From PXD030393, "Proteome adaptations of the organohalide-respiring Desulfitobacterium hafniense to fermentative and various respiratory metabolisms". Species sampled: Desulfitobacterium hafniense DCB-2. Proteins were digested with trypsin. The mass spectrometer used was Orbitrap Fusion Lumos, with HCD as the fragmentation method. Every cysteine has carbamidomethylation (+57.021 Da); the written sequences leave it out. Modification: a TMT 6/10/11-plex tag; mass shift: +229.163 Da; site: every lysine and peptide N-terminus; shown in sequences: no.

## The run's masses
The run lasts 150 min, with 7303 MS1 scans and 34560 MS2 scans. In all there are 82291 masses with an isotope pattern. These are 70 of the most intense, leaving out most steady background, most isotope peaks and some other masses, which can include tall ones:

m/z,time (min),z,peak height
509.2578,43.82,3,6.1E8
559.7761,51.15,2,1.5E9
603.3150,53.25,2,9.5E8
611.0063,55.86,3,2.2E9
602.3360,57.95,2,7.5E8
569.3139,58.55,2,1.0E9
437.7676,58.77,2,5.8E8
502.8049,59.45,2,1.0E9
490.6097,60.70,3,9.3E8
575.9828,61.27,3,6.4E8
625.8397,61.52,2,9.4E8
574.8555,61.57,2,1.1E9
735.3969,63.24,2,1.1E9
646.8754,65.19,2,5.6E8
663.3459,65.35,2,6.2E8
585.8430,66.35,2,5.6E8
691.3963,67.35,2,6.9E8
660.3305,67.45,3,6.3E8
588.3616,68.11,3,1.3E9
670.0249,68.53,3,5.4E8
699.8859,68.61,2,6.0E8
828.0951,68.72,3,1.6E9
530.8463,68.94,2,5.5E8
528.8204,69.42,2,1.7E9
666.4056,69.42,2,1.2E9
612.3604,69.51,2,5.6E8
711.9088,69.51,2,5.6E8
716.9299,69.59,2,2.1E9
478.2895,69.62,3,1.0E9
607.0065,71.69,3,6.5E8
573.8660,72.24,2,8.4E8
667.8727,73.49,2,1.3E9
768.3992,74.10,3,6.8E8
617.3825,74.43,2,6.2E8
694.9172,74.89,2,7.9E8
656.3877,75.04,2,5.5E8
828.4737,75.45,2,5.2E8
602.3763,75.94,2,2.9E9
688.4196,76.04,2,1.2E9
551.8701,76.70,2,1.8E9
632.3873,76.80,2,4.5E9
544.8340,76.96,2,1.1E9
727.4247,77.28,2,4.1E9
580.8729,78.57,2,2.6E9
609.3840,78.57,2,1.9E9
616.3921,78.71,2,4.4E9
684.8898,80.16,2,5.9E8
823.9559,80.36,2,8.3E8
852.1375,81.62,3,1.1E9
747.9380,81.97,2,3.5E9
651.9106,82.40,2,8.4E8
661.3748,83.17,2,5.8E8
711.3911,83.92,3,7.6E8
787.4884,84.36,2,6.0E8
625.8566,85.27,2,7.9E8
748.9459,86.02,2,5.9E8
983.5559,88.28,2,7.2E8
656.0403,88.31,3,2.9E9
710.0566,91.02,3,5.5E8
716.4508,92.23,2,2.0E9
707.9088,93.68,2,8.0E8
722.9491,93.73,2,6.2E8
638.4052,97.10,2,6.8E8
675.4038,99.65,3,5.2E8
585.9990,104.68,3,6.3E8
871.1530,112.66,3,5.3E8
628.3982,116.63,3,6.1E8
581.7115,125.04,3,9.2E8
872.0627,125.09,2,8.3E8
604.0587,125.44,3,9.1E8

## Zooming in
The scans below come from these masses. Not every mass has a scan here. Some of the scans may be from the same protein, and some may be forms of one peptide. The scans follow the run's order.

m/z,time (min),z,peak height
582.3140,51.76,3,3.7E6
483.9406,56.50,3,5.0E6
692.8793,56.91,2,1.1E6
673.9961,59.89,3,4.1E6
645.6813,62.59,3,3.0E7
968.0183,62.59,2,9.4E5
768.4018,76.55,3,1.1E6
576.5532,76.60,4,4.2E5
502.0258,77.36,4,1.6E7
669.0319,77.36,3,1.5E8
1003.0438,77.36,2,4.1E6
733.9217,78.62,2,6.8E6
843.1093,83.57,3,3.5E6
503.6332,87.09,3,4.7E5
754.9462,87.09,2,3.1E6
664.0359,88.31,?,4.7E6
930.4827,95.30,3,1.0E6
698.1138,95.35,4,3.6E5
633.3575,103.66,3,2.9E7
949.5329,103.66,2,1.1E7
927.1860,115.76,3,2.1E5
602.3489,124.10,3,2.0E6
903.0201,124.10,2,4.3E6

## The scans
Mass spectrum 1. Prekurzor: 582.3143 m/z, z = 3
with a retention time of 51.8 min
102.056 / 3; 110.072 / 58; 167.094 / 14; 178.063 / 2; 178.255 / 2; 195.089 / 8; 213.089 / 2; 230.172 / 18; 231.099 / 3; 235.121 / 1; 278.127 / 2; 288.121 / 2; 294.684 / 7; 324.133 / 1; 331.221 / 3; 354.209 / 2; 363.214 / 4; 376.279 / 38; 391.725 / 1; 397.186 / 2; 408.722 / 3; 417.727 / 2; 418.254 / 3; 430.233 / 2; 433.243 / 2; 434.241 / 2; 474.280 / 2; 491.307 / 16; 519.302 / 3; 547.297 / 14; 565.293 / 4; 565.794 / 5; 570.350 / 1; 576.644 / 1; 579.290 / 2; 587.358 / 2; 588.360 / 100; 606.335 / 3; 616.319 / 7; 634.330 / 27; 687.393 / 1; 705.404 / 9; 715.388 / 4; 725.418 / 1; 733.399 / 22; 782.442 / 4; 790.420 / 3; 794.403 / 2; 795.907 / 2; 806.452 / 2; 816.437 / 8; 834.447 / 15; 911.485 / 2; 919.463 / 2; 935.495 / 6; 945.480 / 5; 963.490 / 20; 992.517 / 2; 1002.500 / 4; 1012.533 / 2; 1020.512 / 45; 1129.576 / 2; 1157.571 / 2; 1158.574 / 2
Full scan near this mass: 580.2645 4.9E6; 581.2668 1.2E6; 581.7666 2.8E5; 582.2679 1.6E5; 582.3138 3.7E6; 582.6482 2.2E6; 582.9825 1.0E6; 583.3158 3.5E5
Marked peaks:
  376.279 y1 +K
  491.307 y2 +D
  588.360 y3 +P
  294.684 y3(2+)
  725.418 y4 +H
  363.214 y4(2+)
  782.442 y5 +G
  391.725 y5(2+)
  911.485 y6 +E
  1012.533 y7 +T
  331.221 b1 +T
  418.254 b2 +S
  547.297 b3 +E
  634.330 b4 +S
  733.399 b5 +V
  834.447 b6 +T
  963.490 b7 +E
  1020.512 b8 +G
  1157.571 b9 +H
  579.290 b9(2+)
  474.280 y2-NH3
  570.350 y3-H2O
  354.209 y4-H2O(2+)
  616.319 b4-H2O
  715.388 b5-H2O
  816.437 b6-H2O
  945.480 b7-H2O
  1002.500 b8-H2O
  519.302 a3
  606.335 a4
  705.404 a5
  806.452 a6
  935.495 a7
  992.517 a8
  1129.576 a9
  167.094 internal GH-CO
  195.089 internal GH
  213.089 internal PD
  231.099 internal TE
  235.121 internal HP
  288.121 internal TEG
  324.133 internal EGH
  102.056 imm(E)
  110.072 imm(H)
  230.172 whole tag
  1158.574 b9 isotope
Possible sequences:
1) TSESVTEGHPDK - 99%

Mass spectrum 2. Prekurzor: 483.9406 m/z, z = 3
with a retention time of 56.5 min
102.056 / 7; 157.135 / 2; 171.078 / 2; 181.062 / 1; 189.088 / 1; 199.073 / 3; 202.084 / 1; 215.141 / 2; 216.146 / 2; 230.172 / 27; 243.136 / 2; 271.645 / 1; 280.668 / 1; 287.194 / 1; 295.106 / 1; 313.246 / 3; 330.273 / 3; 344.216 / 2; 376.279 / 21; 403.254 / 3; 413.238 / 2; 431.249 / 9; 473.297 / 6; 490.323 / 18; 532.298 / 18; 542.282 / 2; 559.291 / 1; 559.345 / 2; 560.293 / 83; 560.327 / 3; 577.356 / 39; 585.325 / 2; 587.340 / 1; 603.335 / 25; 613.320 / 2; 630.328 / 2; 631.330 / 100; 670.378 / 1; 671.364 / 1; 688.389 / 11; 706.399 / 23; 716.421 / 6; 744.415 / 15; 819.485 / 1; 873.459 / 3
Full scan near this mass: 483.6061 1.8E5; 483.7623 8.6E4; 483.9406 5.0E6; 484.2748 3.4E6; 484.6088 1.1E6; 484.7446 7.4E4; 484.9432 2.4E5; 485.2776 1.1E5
Marked peaks:
  376.279 y1 +K
  490.323 y2 +N
  577.356 y3 +S
  706.399 y4 +E
  819.485 y5 +I
  287.194 b1 +G
  344.216 b2 +G
  431.249 b3 +S
  560.293 b4 +E
  631.330 b5 +A
  744.415 b6 +I
  873.459 b7 +E
  473.297 y2-NH3
  559.345 y3-H2O
  560.327 y3-NH3
  280.668 y3-NH3(2+)
  688.389 y4-H2O
  413.238 b3-H2O
  542.282 b4-H2O
  613.320 b5-H2O
  403.254 a3
  532.298 a4
  603.335 a5
  716.421 a6
  202.084 internal SN
  215.141 internal IE-CO
  243.136 internal IE
  102.056 imm(E)
  230.172 whole tag
Possible sequences:
1) GGSEAIESNK - 99%

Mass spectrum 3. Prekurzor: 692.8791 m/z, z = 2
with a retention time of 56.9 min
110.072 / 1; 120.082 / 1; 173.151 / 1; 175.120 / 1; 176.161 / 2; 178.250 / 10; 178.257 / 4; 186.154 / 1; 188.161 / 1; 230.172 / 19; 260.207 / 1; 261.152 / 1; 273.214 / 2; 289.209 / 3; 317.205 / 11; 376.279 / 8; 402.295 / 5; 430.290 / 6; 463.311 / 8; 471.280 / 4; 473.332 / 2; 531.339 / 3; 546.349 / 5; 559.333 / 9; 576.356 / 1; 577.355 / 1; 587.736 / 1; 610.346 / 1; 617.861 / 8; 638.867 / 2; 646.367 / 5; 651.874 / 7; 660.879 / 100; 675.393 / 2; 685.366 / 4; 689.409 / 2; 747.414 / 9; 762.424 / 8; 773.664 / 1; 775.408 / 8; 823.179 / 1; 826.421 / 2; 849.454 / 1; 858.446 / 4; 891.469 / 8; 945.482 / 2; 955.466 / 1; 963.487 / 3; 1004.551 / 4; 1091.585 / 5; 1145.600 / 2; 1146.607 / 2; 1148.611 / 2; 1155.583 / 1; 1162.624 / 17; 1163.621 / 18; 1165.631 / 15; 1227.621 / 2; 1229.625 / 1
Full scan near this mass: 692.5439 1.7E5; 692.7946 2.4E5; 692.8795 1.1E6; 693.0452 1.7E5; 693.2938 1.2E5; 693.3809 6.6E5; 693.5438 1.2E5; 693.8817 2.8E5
Marked peaks:
  376.279 y1 +K
  463.311 y2 +S
  610.346 y3 +M[+15.9949]
  826.421 y5 +SE
  955.466 y6 +Q[+0.9840]
  317.205 b1 +S
  430.290 b2 +I
  559.333 b3 +Q[+0.9840]
  646.367 b4 +S
  775.408 b5 +E
  546.349 y3-CH4SO
  675.393 y4-CH4SO
  762.424 y5-CH4SO
  891.469 y6-CH4SO
  1004.551 y7-CH4SO
  858.446 b6-CH4SO
  945.482 b7-CH4SO
  289.209 a1
  402.295 a2
  531.339 a3
  747.414 a5
  660.879 parent-CH4SO(2+)
  230.172 whole tag
Possible sequences:
1) SIQ[+0.9840]SEM[+15.9949]SK - 99%

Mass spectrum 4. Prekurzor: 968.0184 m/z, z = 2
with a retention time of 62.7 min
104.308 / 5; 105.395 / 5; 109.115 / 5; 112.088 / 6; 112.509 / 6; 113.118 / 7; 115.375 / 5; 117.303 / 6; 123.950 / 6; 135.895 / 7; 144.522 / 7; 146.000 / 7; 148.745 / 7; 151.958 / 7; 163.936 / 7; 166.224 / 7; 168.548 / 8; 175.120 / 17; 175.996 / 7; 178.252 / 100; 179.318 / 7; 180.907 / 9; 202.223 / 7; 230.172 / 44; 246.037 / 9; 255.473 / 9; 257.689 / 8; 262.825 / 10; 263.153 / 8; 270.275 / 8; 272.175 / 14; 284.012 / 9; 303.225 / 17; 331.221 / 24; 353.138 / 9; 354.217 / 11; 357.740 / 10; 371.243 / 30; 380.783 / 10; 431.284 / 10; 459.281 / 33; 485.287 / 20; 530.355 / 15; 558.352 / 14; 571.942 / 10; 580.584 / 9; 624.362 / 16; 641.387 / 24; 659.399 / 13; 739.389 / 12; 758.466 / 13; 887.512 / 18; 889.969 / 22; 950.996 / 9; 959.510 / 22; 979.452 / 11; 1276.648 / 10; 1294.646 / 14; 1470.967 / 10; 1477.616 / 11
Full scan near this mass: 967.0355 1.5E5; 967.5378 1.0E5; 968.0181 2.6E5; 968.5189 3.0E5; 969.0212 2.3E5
Marked peaks:
  175.120 y1 +R
  371.243 y3 +PV
  641.387 y5 +NR
  1276.648 y10
  331.221 b1 +T
  459.281 b2 +Q
  558.352 b3 +V
  659.399 b4 +T
  758.466 b5 +V
  887.512 b6 +E
  1294.646 b9 +YED
  354.217 y3-NH3
  624.362 y5-NH3
  739.389 y6-NH3
  303.225 a1
  431.284 a2
  530.355 a3
  959.510 parent-NH3(2+)
  112.088 imm(R-NH3)
  230.172 whole tag
Possible sequences:
1) TQVTVEYEDNRPVR - 99%

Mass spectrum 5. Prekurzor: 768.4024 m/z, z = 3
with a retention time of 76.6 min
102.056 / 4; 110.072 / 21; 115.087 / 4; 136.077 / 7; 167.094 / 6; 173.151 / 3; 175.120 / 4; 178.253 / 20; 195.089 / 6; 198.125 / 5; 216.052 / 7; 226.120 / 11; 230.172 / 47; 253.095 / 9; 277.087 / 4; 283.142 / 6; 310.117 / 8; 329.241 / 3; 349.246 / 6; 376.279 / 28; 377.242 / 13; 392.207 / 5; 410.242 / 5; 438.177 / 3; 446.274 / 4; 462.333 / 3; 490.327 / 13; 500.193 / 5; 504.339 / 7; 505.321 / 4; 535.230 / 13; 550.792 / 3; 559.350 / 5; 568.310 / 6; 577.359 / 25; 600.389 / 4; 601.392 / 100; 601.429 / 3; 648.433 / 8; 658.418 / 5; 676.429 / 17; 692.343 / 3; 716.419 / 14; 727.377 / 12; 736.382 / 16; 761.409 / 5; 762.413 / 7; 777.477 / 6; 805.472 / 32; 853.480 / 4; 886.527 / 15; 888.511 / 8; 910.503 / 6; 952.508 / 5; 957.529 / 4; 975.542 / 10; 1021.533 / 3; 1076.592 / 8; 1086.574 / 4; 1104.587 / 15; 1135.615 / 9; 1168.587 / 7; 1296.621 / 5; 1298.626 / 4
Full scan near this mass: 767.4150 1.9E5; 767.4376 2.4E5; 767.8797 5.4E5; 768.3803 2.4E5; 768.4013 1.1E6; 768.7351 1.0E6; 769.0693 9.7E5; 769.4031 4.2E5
Marked peaks:
  376.279 y1 +K
  504.339 y2 +Q
  601.392 y3 +P
  716.419 y4 +D
  853.480 y5 +H
  910.503 y6 +G
  1135.615 y8 +PQ
  568.310 y8(2+)
  377.242 b1 +F
  490.327 b2 +L
  577.359 b3 +S
  676.429 b4 +V
  805.472 b5 +E
  952.508 b6 +M[+15.9949]
  1168.587 b8 +SE
  559.350 b3-H2O
  658.418 b4-H2O
  888.511 b6-CH4SO
  975.542 b7-CH4SO
  1021.533 b7-H2O
  1104.587 b8-CH4SO
  349.246 a1
  462.333 a2
  648.433 a4
  777.477 a5
  167.094 internal GH-CO
  195.089 internal GH
  198.125 internal PQ-CO
  226.120 internal PQ
  253.095 internal HD
  277.087 internal EM[+15.9949]
  283.142 internal PQG
  310.117 internal GHD
  438.177 internal QGHD
  535.230 internal PQGHD
  102.056 imm(E)
  110.072 imm(H)
  230.172 whole tag
Possible sequences:
1) FLSVEM[+15.9949]SEPQGHDPQK - 99%

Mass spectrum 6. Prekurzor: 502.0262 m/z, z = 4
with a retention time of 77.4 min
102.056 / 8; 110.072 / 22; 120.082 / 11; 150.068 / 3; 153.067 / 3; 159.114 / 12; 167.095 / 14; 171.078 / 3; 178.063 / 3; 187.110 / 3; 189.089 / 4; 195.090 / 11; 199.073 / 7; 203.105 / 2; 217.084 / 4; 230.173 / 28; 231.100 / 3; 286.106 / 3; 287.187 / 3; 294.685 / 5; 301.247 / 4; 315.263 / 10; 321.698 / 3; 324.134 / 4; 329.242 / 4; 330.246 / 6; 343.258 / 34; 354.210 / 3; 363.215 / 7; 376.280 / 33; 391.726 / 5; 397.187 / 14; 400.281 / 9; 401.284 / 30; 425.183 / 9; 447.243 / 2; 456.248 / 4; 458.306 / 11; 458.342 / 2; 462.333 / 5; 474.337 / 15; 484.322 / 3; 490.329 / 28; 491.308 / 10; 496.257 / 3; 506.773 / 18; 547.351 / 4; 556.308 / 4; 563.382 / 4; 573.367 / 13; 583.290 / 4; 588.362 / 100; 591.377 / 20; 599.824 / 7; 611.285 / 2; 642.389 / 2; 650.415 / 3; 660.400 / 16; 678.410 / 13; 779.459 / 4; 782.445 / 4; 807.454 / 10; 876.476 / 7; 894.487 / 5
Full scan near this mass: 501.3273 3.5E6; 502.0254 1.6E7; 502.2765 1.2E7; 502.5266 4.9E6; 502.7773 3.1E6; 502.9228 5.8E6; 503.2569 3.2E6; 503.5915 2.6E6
Compared with scan 1, the neutral mass is about 260.15 Da heavier. Recurring here: scan 1's y1, y2, y3, y3(2+), y4(2+), y5 and y5(2+). Moved by the same mass: scan 1's b1 to 591.377 (b3 here), b2 to 678.410 (b4 here), b3 to 807.454 (b5 here), b4 to 894.487 (b6 here).
Marked peaks:
  376.280 y1 +K
  491.308 y2 +D
  588.362 y3 +P
  294.685 y3(2+)
  363.215 y4(2+) +H
  782.445 y5 +G
  391.726 y5(2+)
  456.248 y6(2+) +E
  506.773 y7(2+) +T
  556.308 y8(2+) +V
  599.824 y9(2+) +S
  343.258 b1 +L
  490.329 b2 +F
  591.377 b3 +T
  678.410 b4 +S
  807.454 b5 +E
  894.487 b6 +S
  354.210 y4-H2O(2+)
  447.243 y6-H2O(2+)
  573.367 b3-H2O
  660.400 b4-H2O
  876.476 b6-H2O
  315.263 a1
  462.333 a2
  563.382 a3
  650.415 a4
  779.459 a5
  159.114 internal SV-CO
  167.095 internal GH-CO
  171.078 internal TS-H2O
  187.110 internal SV
  189.089 internal TS
  195.090 internal GH
  199.073 internal SE-H2O
  203.105 internal TE-CO
  217.084 internal SE
  231.100 internal TE
  324.134 internal EGH
  425.183 internal TEGH
  102.056 imm(E)
  110.072 imm(H)
  120.082 imm(F)
  230.173 whole tag
Possible sequences:
1) LFTSESVTEGHPDK - 99%

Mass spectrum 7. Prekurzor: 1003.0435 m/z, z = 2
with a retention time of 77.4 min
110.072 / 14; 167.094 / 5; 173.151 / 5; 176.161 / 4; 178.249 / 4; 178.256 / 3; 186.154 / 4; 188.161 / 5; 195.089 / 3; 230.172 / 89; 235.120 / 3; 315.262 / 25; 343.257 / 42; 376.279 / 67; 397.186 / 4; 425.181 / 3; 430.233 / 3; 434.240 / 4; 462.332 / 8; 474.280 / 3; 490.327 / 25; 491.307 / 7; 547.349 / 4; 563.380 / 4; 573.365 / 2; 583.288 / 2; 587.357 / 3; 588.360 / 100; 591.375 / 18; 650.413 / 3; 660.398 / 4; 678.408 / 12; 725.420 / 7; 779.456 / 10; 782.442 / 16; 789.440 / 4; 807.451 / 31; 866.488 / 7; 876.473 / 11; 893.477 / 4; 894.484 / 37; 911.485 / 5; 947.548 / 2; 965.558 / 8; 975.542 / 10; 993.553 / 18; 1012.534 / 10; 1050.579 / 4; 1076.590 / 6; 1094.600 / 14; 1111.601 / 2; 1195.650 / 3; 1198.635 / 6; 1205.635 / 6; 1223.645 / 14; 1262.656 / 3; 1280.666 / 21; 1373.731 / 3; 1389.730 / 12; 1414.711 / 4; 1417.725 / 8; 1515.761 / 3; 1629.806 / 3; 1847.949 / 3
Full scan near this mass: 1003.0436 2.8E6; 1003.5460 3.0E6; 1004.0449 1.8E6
The same neutral mass as scan 6, in a different charge state and at about the same time. The peaks in common include that scan's b3, b4, b5, b6, y1, y2, y3 and y5.
Marked peaks:
  376.279 y1 +K
  491.307 y2 +D
  588.360 y3 +P
  725.420 y4 +H
  782.442 y5 +G
  911.485 y6 +E
  1012.534 y7 +T
  1111.601 y8 +V
  1198.635 y9 +S
  1414.711 y11 +SE
  1515.761 y12 +T
  343.257 b1 +L
  490.327 b2 +F
  591.375 b3 +T
  678.408 b4 +S
  807.451 b5 +E
  894.484 b6 +S
  993.553 b7 +V
  1094.600 b8 +T
  1223.645 b9 +E
  1280.666 b10 +G
  1417.725 b11 +H
  1629.806 b13 +PD
  474.280 y2-NH3
  893.477 y6-H2O
  573.365 b3-H2O
  660.398 b4-H2O
  789.440 b5-H2O
  876.473 b6-H2O
  975.542 b7-H2O
  1076.590 b8-H2O
  1205.635 b9-H2O
  1262.656 b10-H2O
  315.262 a1
  462.332 a2
  563.380 a3
  650.413 a4
  779.456 a5
  866.488 a6
  965.558 a7
  1195.650 a9
  1389.730 a11
  167.094 internal GH-CO
  195.089 internal GH
  235.120 internal HP
  425.181 internal TEGH
  110.072 imm(H)
  230.172 whole tag
Possible sequences:
1) LFTSESVTEGHPDK - 99%

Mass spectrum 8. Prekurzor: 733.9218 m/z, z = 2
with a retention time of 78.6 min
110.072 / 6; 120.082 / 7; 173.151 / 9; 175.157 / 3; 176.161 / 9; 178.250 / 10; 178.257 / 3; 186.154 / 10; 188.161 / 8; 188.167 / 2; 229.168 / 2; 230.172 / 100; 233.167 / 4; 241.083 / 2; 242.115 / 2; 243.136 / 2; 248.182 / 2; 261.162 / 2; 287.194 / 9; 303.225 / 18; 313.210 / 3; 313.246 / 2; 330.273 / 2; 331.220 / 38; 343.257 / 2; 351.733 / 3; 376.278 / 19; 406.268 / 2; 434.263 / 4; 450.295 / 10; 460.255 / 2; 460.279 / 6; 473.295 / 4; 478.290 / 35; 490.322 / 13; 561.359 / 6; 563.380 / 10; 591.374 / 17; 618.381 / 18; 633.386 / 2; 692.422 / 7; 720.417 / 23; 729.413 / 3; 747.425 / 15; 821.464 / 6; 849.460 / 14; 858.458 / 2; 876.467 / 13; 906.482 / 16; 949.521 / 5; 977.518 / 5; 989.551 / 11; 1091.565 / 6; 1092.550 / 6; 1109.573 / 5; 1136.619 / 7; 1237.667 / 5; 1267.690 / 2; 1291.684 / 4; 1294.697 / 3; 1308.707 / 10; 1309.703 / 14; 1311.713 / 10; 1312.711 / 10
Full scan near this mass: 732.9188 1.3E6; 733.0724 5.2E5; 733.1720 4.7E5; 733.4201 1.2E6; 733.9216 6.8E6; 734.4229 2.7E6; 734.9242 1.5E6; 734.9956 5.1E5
Marked peaks:
  376.278 y1 +K
  490.322 y2 +N
  561.359 y3 +A
  618.381 y4 +G
  747.425 y5 +E
  876.467 y6 +E
  989.551 y7 +L
  1136.619 y8 +F
  331.220 b1 +T
  478.290 b2 +F
  591.374 b3 +L
  720.417 b4 +E
  849.460 b5 +E
  906.482 b6 +G
  977.518 b7 +A
  1091.565 b8 +N
  473.295 y2-NH3
  729.413 y5-H2O
  858.458 y6-H2O
  460.279 b2-H2O
  303.225 a1
  450.295 a2
  563.380 a3
  692.422 a4
  821.464 a5
  949.521 a7
  233.167 internal FL-CO
  243.136 internal LE
  261.162 internal FL
  120.082 imm(F)
  230.172 whole tag
Possible sequences:
1) TFLEEGANK - 99%

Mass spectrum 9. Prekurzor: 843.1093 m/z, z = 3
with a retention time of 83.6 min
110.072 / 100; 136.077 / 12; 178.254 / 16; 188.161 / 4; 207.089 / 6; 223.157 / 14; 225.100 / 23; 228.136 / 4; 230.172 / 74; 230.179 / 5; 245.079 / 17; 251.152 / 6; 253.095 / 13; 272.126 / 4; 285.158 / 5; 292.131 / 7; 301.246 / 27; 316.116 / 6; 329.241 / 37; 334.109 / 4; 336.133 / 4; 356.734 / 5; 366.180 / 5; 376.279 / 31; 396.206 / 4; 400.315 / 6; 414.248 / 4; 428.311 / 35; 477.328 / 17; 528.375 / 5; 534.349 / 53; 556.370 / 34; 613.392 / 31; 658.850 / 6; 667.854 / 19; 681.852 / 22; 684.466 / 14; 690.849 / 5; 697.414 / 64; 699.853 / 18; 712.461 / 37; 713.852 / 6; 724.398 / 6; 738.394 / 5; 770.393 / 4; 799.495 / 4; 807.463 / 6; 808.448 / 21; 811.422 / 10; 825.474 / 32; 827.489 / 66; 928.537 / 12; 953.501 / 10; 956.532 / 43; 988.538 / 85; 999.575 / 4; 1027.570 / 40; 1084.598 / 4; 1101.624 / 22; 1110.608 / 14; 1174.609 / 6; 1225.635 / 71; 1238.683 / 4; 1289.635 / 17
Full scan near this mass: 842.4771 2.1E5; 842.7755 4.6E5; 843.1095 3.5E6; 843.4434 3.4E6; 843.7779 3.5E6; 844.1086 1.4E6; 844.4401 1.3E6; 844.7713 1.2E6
Marked peaks:
  376.279 y1 +K
  477.328 y2 +T
  534.349 y3 +G
  697.414 y4 +Y
  825.474 y5 +Q
  988.538 y6 +Y
  1101.624 y7 +I
  1238.683 y8 +H
  329.241 b1 +V
  428.311 b2 +V
  556.370 b3 +Q
  613.392 b4 +G
  712.461 b5 +V
  827.489 b6 +D
  956.532 b7 +E
  1027.570 b8 +A
  1174.609 b9 +M[+15.9949]
  1289.635 b10 +D
  713.852 b11(2+) +H
  770.393 b12(2+) +I
  807.463 y5-H2O
  808.448 y5-NH3
  1084.598 y7-NH3
  1110.608 b9-CH4SO
  1225.635 b10-CH4SO
  301.246 a1
  400.315 a2
  528.375 a3
  684.466 a5
  799.495 a6
  928.537 a7
  999.575 a8
  223.157 internal HI-CO
  225.100 internal DH-CO
  228.136 internal VQ
  245.079 internal DE
  251.152 internal HI
  253.095 internal DH
  272.126 internal GVD
  285.158 internal VQG
  292.131 internal YQ
  316.116 internal DEA
  334.109 internal AM[+15.9949]D
  366.180 internal DHI
  110.072 imm(H)
  136.077 imm(Y)
  230.172 whole tag
Possible sequences:
1) VVQGVDEAM[+15.9949]DHIYQYGTK - 99%

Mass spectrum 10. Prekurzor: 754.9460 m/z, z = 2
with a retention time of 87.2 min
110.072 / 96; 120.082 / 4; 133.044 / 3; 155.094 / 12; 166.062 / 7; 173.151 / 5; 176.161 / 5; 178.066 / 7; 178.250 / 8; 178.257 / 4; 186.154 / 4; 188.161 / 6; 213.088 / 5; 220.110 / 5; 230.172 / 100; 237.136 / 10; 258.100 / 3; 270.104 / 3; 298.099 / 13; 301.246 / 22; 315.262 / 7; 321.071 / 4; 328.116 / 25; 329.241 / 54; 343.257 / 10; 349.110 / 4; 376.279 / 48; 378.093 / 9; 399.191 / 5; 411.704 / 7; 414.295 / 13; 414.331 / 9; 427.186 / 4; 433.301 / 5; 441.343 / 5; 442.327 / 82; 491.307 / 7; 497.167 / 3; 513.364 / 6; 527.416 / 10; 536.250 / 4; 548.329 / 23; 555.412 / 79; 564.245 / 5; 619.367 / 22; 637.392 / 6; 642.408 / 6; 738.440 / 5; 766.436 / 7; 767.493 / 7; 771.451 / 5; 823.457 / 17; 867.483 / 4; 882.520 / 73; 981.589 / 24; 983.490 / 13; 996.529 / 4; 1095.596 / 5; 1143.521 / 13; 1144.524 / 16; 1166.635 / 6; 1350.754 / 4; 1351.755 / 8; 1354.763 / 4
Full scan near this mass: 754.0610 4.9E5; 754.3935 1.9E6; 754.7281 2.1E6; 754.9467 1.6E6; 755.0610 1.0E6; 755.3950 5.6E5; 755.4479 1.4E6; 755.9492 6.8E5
Marked peaks:
  376.279 y1 +K
  433.301 y2 +G
  637.392 y4 +GF
  738.440 y5 +T
  867.483 y6 +E
  996.529 y7 +E
  1095.596 y8 +V
  1166.635 y9 +A
  343.257 b1 +L
  414.295 b2 +A
  513.364 b3 +V
  642.408 b4 +E
  771.451 b5 +E
  315.262 a1
  120.082 imm(F)
  230.172 whole tag
Possible sequences:
1) LAVEETGFGK - 90%
Another precursor seems to contribute: VIIPDDVHCCGFAGDK/3 at m/z 754.39, with b2 442.327, y2 491.307, y3 548.329, b3 555.412, y4 619.367, y5 766.436, b5 767.493, y6 823.457, b6 882.520, b7 981.589, y7 983.490, y8 1143.521

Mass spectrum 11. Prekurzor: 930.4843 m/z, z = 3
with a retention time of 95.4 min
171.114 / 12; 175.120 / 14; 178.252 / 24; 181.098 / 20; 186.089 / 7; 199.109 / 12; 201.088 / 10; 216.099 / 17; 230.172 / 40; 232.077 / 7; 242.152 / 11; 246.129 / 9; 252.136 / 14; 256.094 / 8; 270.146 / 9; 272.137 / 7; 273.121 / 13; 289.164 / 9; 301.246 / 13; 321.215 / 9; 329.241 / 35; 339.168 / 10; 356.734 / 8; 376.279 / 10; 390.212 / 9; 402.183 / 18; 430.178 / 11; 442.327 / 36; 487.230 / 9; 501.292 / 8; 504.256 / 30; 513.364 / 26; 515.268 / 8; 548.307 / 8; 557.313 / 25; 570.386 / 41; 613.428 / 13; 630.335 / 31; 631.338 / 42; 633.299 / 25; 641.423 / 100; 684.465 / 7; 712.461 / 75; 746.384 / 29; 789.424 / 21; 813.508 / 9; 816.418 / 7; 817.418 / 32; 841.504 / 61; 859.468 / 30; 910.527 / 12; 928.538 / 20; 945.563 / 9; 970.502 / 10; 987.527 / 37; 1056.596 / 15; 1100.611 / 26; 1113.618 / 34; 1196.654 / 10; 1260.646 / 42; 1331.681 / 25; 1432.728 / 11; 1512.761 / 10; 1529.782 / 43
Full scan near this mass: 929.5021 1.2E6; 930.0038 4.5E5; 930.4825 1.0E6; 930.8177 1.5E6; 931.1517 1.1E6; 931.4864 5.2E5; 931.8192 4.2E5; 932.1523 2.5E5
Marked peaks:
  175.120 y1 +R
  289.164 y2 +N
  390.212 y3 +T
  504.256 y4 +N
  633.299 y5 +E
  746.384 y6 +L
  859.468 y7 +L
  987.527 y8 +Q
  1100.611 y9 +I
  1331.681 y11 +AC
  1432.728 y12 +T
  329.241 b1 +V
  442.327 b2 +I
  513.364 b3 +A
  570.386 b4 +G
  641.423 b5 +A
  712.461 b6 +A
  841.504 b7 +E
  928.538 b8 +S
  1056.596 b9 +Q
  1113.618 b10 +G
  1260.646 b11 +M[+15.9949]
  1529.782 b14 +PTA
  272.137 y2-NH3
  487.230 y4-NH3
  970.502 y8-NH3
  910.527 b8-H2O
  1196.654 b11-CH4SO
  1512.761 b14-NH3
  301.246 a1
  613.428 a5
  684.465 a6
  813.508 a7
  171.114 internal PT-CO
  181.098 internal PT-H2O
  186.089 internal QG
  199.109 internal PT
  201.088 internal AE
  216.099 internal SQ
  232.077 internal AC
  242.152 internal IQ
  252.136 internal PTA-H2O
  270.146 internal PTA
  273.121 internal SQG
  402.183 internal CIQ
  430.178 internal QGM[+15.9949]P
  515.268 internal CIQL
  230.172 whole tag
Possible sequences:
1) VIAGAAESQGM[+15.9949]PTACIQLLENTNR - 99%

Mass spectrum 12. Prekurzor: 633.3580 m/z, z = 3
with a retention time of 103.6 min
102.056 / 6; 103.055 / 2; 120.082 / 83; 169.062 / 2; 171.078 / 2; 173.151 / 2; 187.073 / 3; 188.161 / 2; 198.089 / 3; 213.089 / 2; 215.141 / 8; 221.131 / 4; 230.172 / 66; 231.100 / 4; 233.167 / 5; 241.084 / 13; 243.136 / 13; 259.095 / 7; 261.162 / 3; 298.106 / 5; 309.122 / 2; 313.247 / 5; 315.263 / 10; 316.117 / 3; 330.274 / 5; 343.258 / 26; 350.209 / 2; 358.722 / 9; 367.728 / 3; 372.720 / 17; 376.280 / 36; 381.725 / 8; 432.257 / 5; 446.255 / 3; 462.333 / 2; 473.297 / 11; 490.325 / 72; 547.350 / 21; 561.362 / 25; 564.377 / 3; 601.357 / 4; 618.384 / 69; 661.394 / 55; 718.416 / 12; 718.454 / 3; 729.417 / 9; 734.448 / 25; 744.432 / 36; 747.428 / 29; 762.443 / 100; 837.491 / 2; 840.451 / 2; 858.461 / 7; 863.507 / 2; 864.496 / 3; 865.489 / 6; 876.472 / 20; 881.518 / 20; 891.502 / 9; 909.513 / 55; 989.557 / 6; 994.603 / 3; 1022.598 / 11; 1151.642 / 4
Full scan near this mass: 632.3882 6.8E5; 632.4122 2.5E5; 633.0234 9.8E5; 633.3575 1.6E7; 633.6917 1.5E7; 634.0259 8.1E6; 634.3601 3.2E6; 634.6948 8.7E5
Relative to scan 8, the neutral mass is about 431.22 Da heavier. The peaks in common include scan 8's y1, y3, y4, y5, y6 and y7. Moved by the same mass: that scan's b1 to 762.443 (b5 here), b2 to 909.513 (b6 here), b3 to 1022.598 (b7 here), b4 to 1151.642 (b8 here).
Marked peaks:
  376.280 y1 +K
  561.362 y3 +AN
  618.384 y4 +G
  747.428 y5 +E
  876.472 y6 +E
  989.557 y7 +L
  343.258 b1 +I
  490.325 b2 +F
  547.350 b3 +G
  661.394 b4 +N
  762.443 b5 +T
  909.513 b6 +F
  1022.598 b7 +L
  1151.642 b8 +E
  473.297 y2-NH3
  601.357 y4-NH3
  729.417 y5-H2O
  858.461 y6-H2O
  744.432 b5-H2O
  891.502 b6-H2O
  315.263 a1
  462.333 a2
  734.448 a5
  881.518 a6
  994.603 a7
  169.062 internal EG-H2O
  187.073 internal EG
  215.141 internal LE-CO
  231.100 internal EE-CO
  233.167 internal FL-CO
  241.084 internal EE-H2O
  243.136 internal LE
  259.095 internal EE
  261.162 internal FL
  298.106 internal EEG-H2O
  316.117 internal EEG
  102.056 imm(E)
  120.082 imm(F)
  230.172 whole tag
Possible sequences:
1) IFGNTFLEEGANK - 99%

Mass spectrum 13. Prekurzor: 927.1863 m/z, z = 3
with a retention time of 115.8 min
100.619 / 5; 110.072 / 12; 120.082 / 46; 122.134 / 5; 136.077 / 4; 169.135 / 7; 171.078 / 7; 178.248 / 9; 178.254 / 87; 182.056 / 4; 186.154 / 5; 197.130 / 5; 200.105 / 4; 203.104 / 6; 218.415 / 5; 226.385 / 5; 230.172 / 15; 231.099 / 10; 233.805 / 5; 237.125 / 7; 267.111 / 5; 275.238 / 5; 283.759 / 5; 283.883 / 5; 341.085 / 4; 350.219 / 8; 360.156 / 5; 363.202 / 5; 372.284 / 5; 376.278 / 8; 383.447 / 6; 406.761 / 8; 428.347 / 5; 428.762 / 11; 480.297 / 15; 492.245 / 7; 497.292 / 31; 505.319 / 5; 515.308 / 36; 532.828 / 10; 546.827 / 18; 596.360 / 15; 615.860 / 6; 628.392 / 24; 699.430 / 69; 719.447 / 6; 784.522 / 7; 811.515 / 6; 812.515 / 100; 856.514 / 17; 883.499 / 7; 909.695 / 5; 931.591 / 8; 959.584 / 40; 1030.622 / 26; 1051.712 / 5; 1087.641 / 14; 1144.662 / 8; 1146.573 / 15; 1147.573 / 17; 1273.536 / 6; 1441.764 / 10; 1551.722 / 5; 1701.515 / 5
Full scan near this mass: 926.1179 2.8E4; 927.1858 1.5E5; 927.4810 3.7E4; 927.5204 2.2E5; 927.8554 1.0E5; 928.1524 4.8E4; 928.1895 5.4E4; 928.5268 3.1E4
Marked peaks:
  363.202 y3 +STR
  492.245 y4 +E
  1146.573 y10
  1441.764 y13 +PVV
  856.514 b5
  428.762 b5(2+)
  497.292 b6(2+) +H
  546.827 b7(2+) +V
  596.360 b8(2+) +V
  1144.662 b18(2+)
  110.072 imm(H)
  120.082 imm(F)
  230.172 whole tag
  1147.573 y10 isotope
Possible sequences:
1) RDLLEHVVFPVVPSELLDESTR - 90%

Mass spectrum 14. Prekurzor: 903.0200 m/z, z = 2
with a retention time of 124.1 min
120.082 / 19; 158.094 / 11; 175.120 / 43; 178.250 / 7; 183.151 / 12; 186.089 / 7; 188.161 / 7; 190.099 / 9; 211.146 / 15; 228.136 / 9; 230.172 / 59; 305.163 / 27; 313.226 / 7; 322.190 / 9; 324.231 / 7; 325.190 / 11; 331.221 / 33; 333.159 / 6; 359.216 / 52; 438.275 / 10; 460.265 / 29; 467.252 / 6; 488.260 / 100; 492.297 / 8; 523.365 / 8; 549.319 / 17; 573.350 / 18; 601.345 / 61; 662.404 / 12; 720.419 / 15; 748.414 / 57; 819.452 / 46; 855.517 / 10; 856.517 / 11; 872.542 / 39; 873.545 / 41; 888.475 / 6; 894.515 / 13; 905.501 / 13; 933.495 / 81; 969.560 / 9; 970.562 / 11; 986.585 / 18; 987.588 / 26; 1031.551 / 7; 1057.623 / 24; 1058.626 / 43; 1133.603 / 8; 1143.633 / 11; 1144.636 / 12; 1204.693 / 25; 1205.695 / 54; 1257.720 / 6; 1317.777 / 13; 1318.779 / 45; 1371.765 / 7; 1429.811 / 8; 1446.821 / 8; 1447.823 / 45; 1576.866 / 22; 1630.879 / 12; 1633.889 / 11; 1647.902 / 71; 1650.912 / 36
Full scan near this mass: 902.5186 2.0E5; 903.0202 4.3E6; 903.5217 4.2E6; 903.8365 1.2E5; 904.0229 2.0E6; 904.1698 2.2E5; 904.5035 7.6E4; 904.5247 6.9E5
Marked peaks:
  175.120 y1 +R
  322.190 y2 +F
  492.297 y4 +GI
  549.319 y5 +G
  662.404 y6 +L
  872.542 y8 +PL
  986.585 y9 +N
  1057.623 y10 +A
  1204.693 y11 +F
  1317.777 y12 +L
  1446.821 y13 +E
  359.216 b1 +E
  488.260 b2 +E
  601.345 b3 +L
  748.414 b4 +F
  819.452 b5 +A
  933.495 b6 +N
  1143.633 b8 +PL
  158.094 y1-NH3
  305.163 y2-NH3
  855.517 y8-NH3
  969.560 y9-NH3
  331.221 a1
  460.265 a2
  573.350 a3
  720.419 a4
  905.501 a6
  183.151 internal PL-CO
  186.089 internal AN
  211.146 internal PL
  228.136 internal LGG
  324.231 internal PLL
  325.190 internal NPL
  333.159 internal FAN
  438.275 internal NPLL
  120.082 imm(F)
  230.172 whole tag
  856.517 y8-NH3 isotope
  873.545 y8 isotope
  1144.636 b8 isotope
Possible sequences:
1) EELFANPLLGGIFR - 99%

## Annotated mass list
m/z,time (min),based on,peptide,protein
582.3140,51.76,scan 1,TSESVTEGHPDK,metK
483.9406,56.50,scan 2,GGSEAIESNK,proA
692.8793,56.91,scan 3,SIQ[+0.9840]SEM[+15.9949]SK,CRISPR-associated protein TM1801 (B8FSK8)
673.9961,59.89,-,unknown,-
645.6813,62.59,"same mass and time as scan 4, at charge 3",TQVTVEYEDNRPVR,metK
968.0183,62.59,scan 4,TQVTVEYEDNRPVR,metK
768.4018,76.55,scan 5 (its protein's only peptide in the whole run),FLSVEM[+15.9949]SEPQGHDPQK,N-acetylmuramoyl-L-alanine amidase (B8FWZ9) (rests on one peptide)
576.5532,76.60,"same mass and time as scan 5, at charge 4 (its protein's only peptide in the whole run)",FLSVEM[+15.9949]SEPQGHDPQK,N-acetylmuramoyl-L-alanine amidase (B8FWZ9) (rests on one peptide)
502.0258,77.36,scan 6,LFTSESVTEGHPDK,metK
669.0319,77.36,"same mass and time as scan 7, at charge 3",LFTSESVTEGHPDK,metK
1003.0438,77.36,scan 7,LFTSESVTEGHPDK,metK
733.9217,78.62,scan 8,TFLEEGANK,CRISPR-associated protein TM1801 (B8FSK8)
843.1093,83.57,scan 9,VVQGVDEAM[+15.9949]DHIYQYGTK,proA
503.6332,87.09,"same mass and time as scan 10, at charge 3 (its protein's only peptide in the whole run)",LAVEETGFGK,Acetaldehyde dehydrogenase (Acetylating) (B8G0F0) (rests on one peptide)
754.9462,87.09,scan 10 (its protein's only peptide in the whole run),LAVEETGFGK,Acetaldehyde dehydrogenase (Acetylating) (B8G0F0) (rests on one peptide)
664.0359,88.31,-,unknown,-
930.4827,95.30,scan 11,VIAGAAESQGM[+15.9949]PTACIQLLENTNR,proA
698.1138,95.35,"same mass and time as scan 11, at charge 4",VIAGAAESQGM[+15.9949]PTACIQLLENTNR,proA
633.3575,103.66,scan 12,IFGNTFLEEGANK,CRISPR-associated protein TM1801 (B8FSK8)
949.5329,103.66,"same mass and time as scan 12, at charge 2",IFGNTFLEEGANK,CRISPR-associated protein TM1801 (B8FSK8)
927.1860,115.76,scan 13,RDLLEHVVFPVVPSELLDESTR,metK
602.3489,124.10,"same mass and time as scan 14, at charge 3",EELFANPLLGGIFR,1-acyl-sn-glycerol-3-phosphate acyltransferase (B8G2Q4)
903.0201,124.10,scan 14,EELFANPLLGGIFR,1-acyl-sn-glycerol-3-phosphate acyltransferase (B8G2Q4)

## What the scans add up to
- Scans 1, 4, 6, 7 and 13: 4 peptides of S-adenosylmethionine synthase (metK, B8FSB9). These scans cover residues 5-18, 178-191 and 212-233 of its 396 residues.
- Scans 2, 9 and 11: 3 peptides of Gamma-glutamyl phosphate reductase (proA, B8FUB6). These scans cover residues 148-157, 162-185 and 322-339 of its 417 residues.
- Scans 3, 8 and 12: 3 peptides of CRISPR-associated protein TM1801 (Dhaf_2185, B8FSK8). These scans cover residues 88-95 and 119-131 of its 294 residues.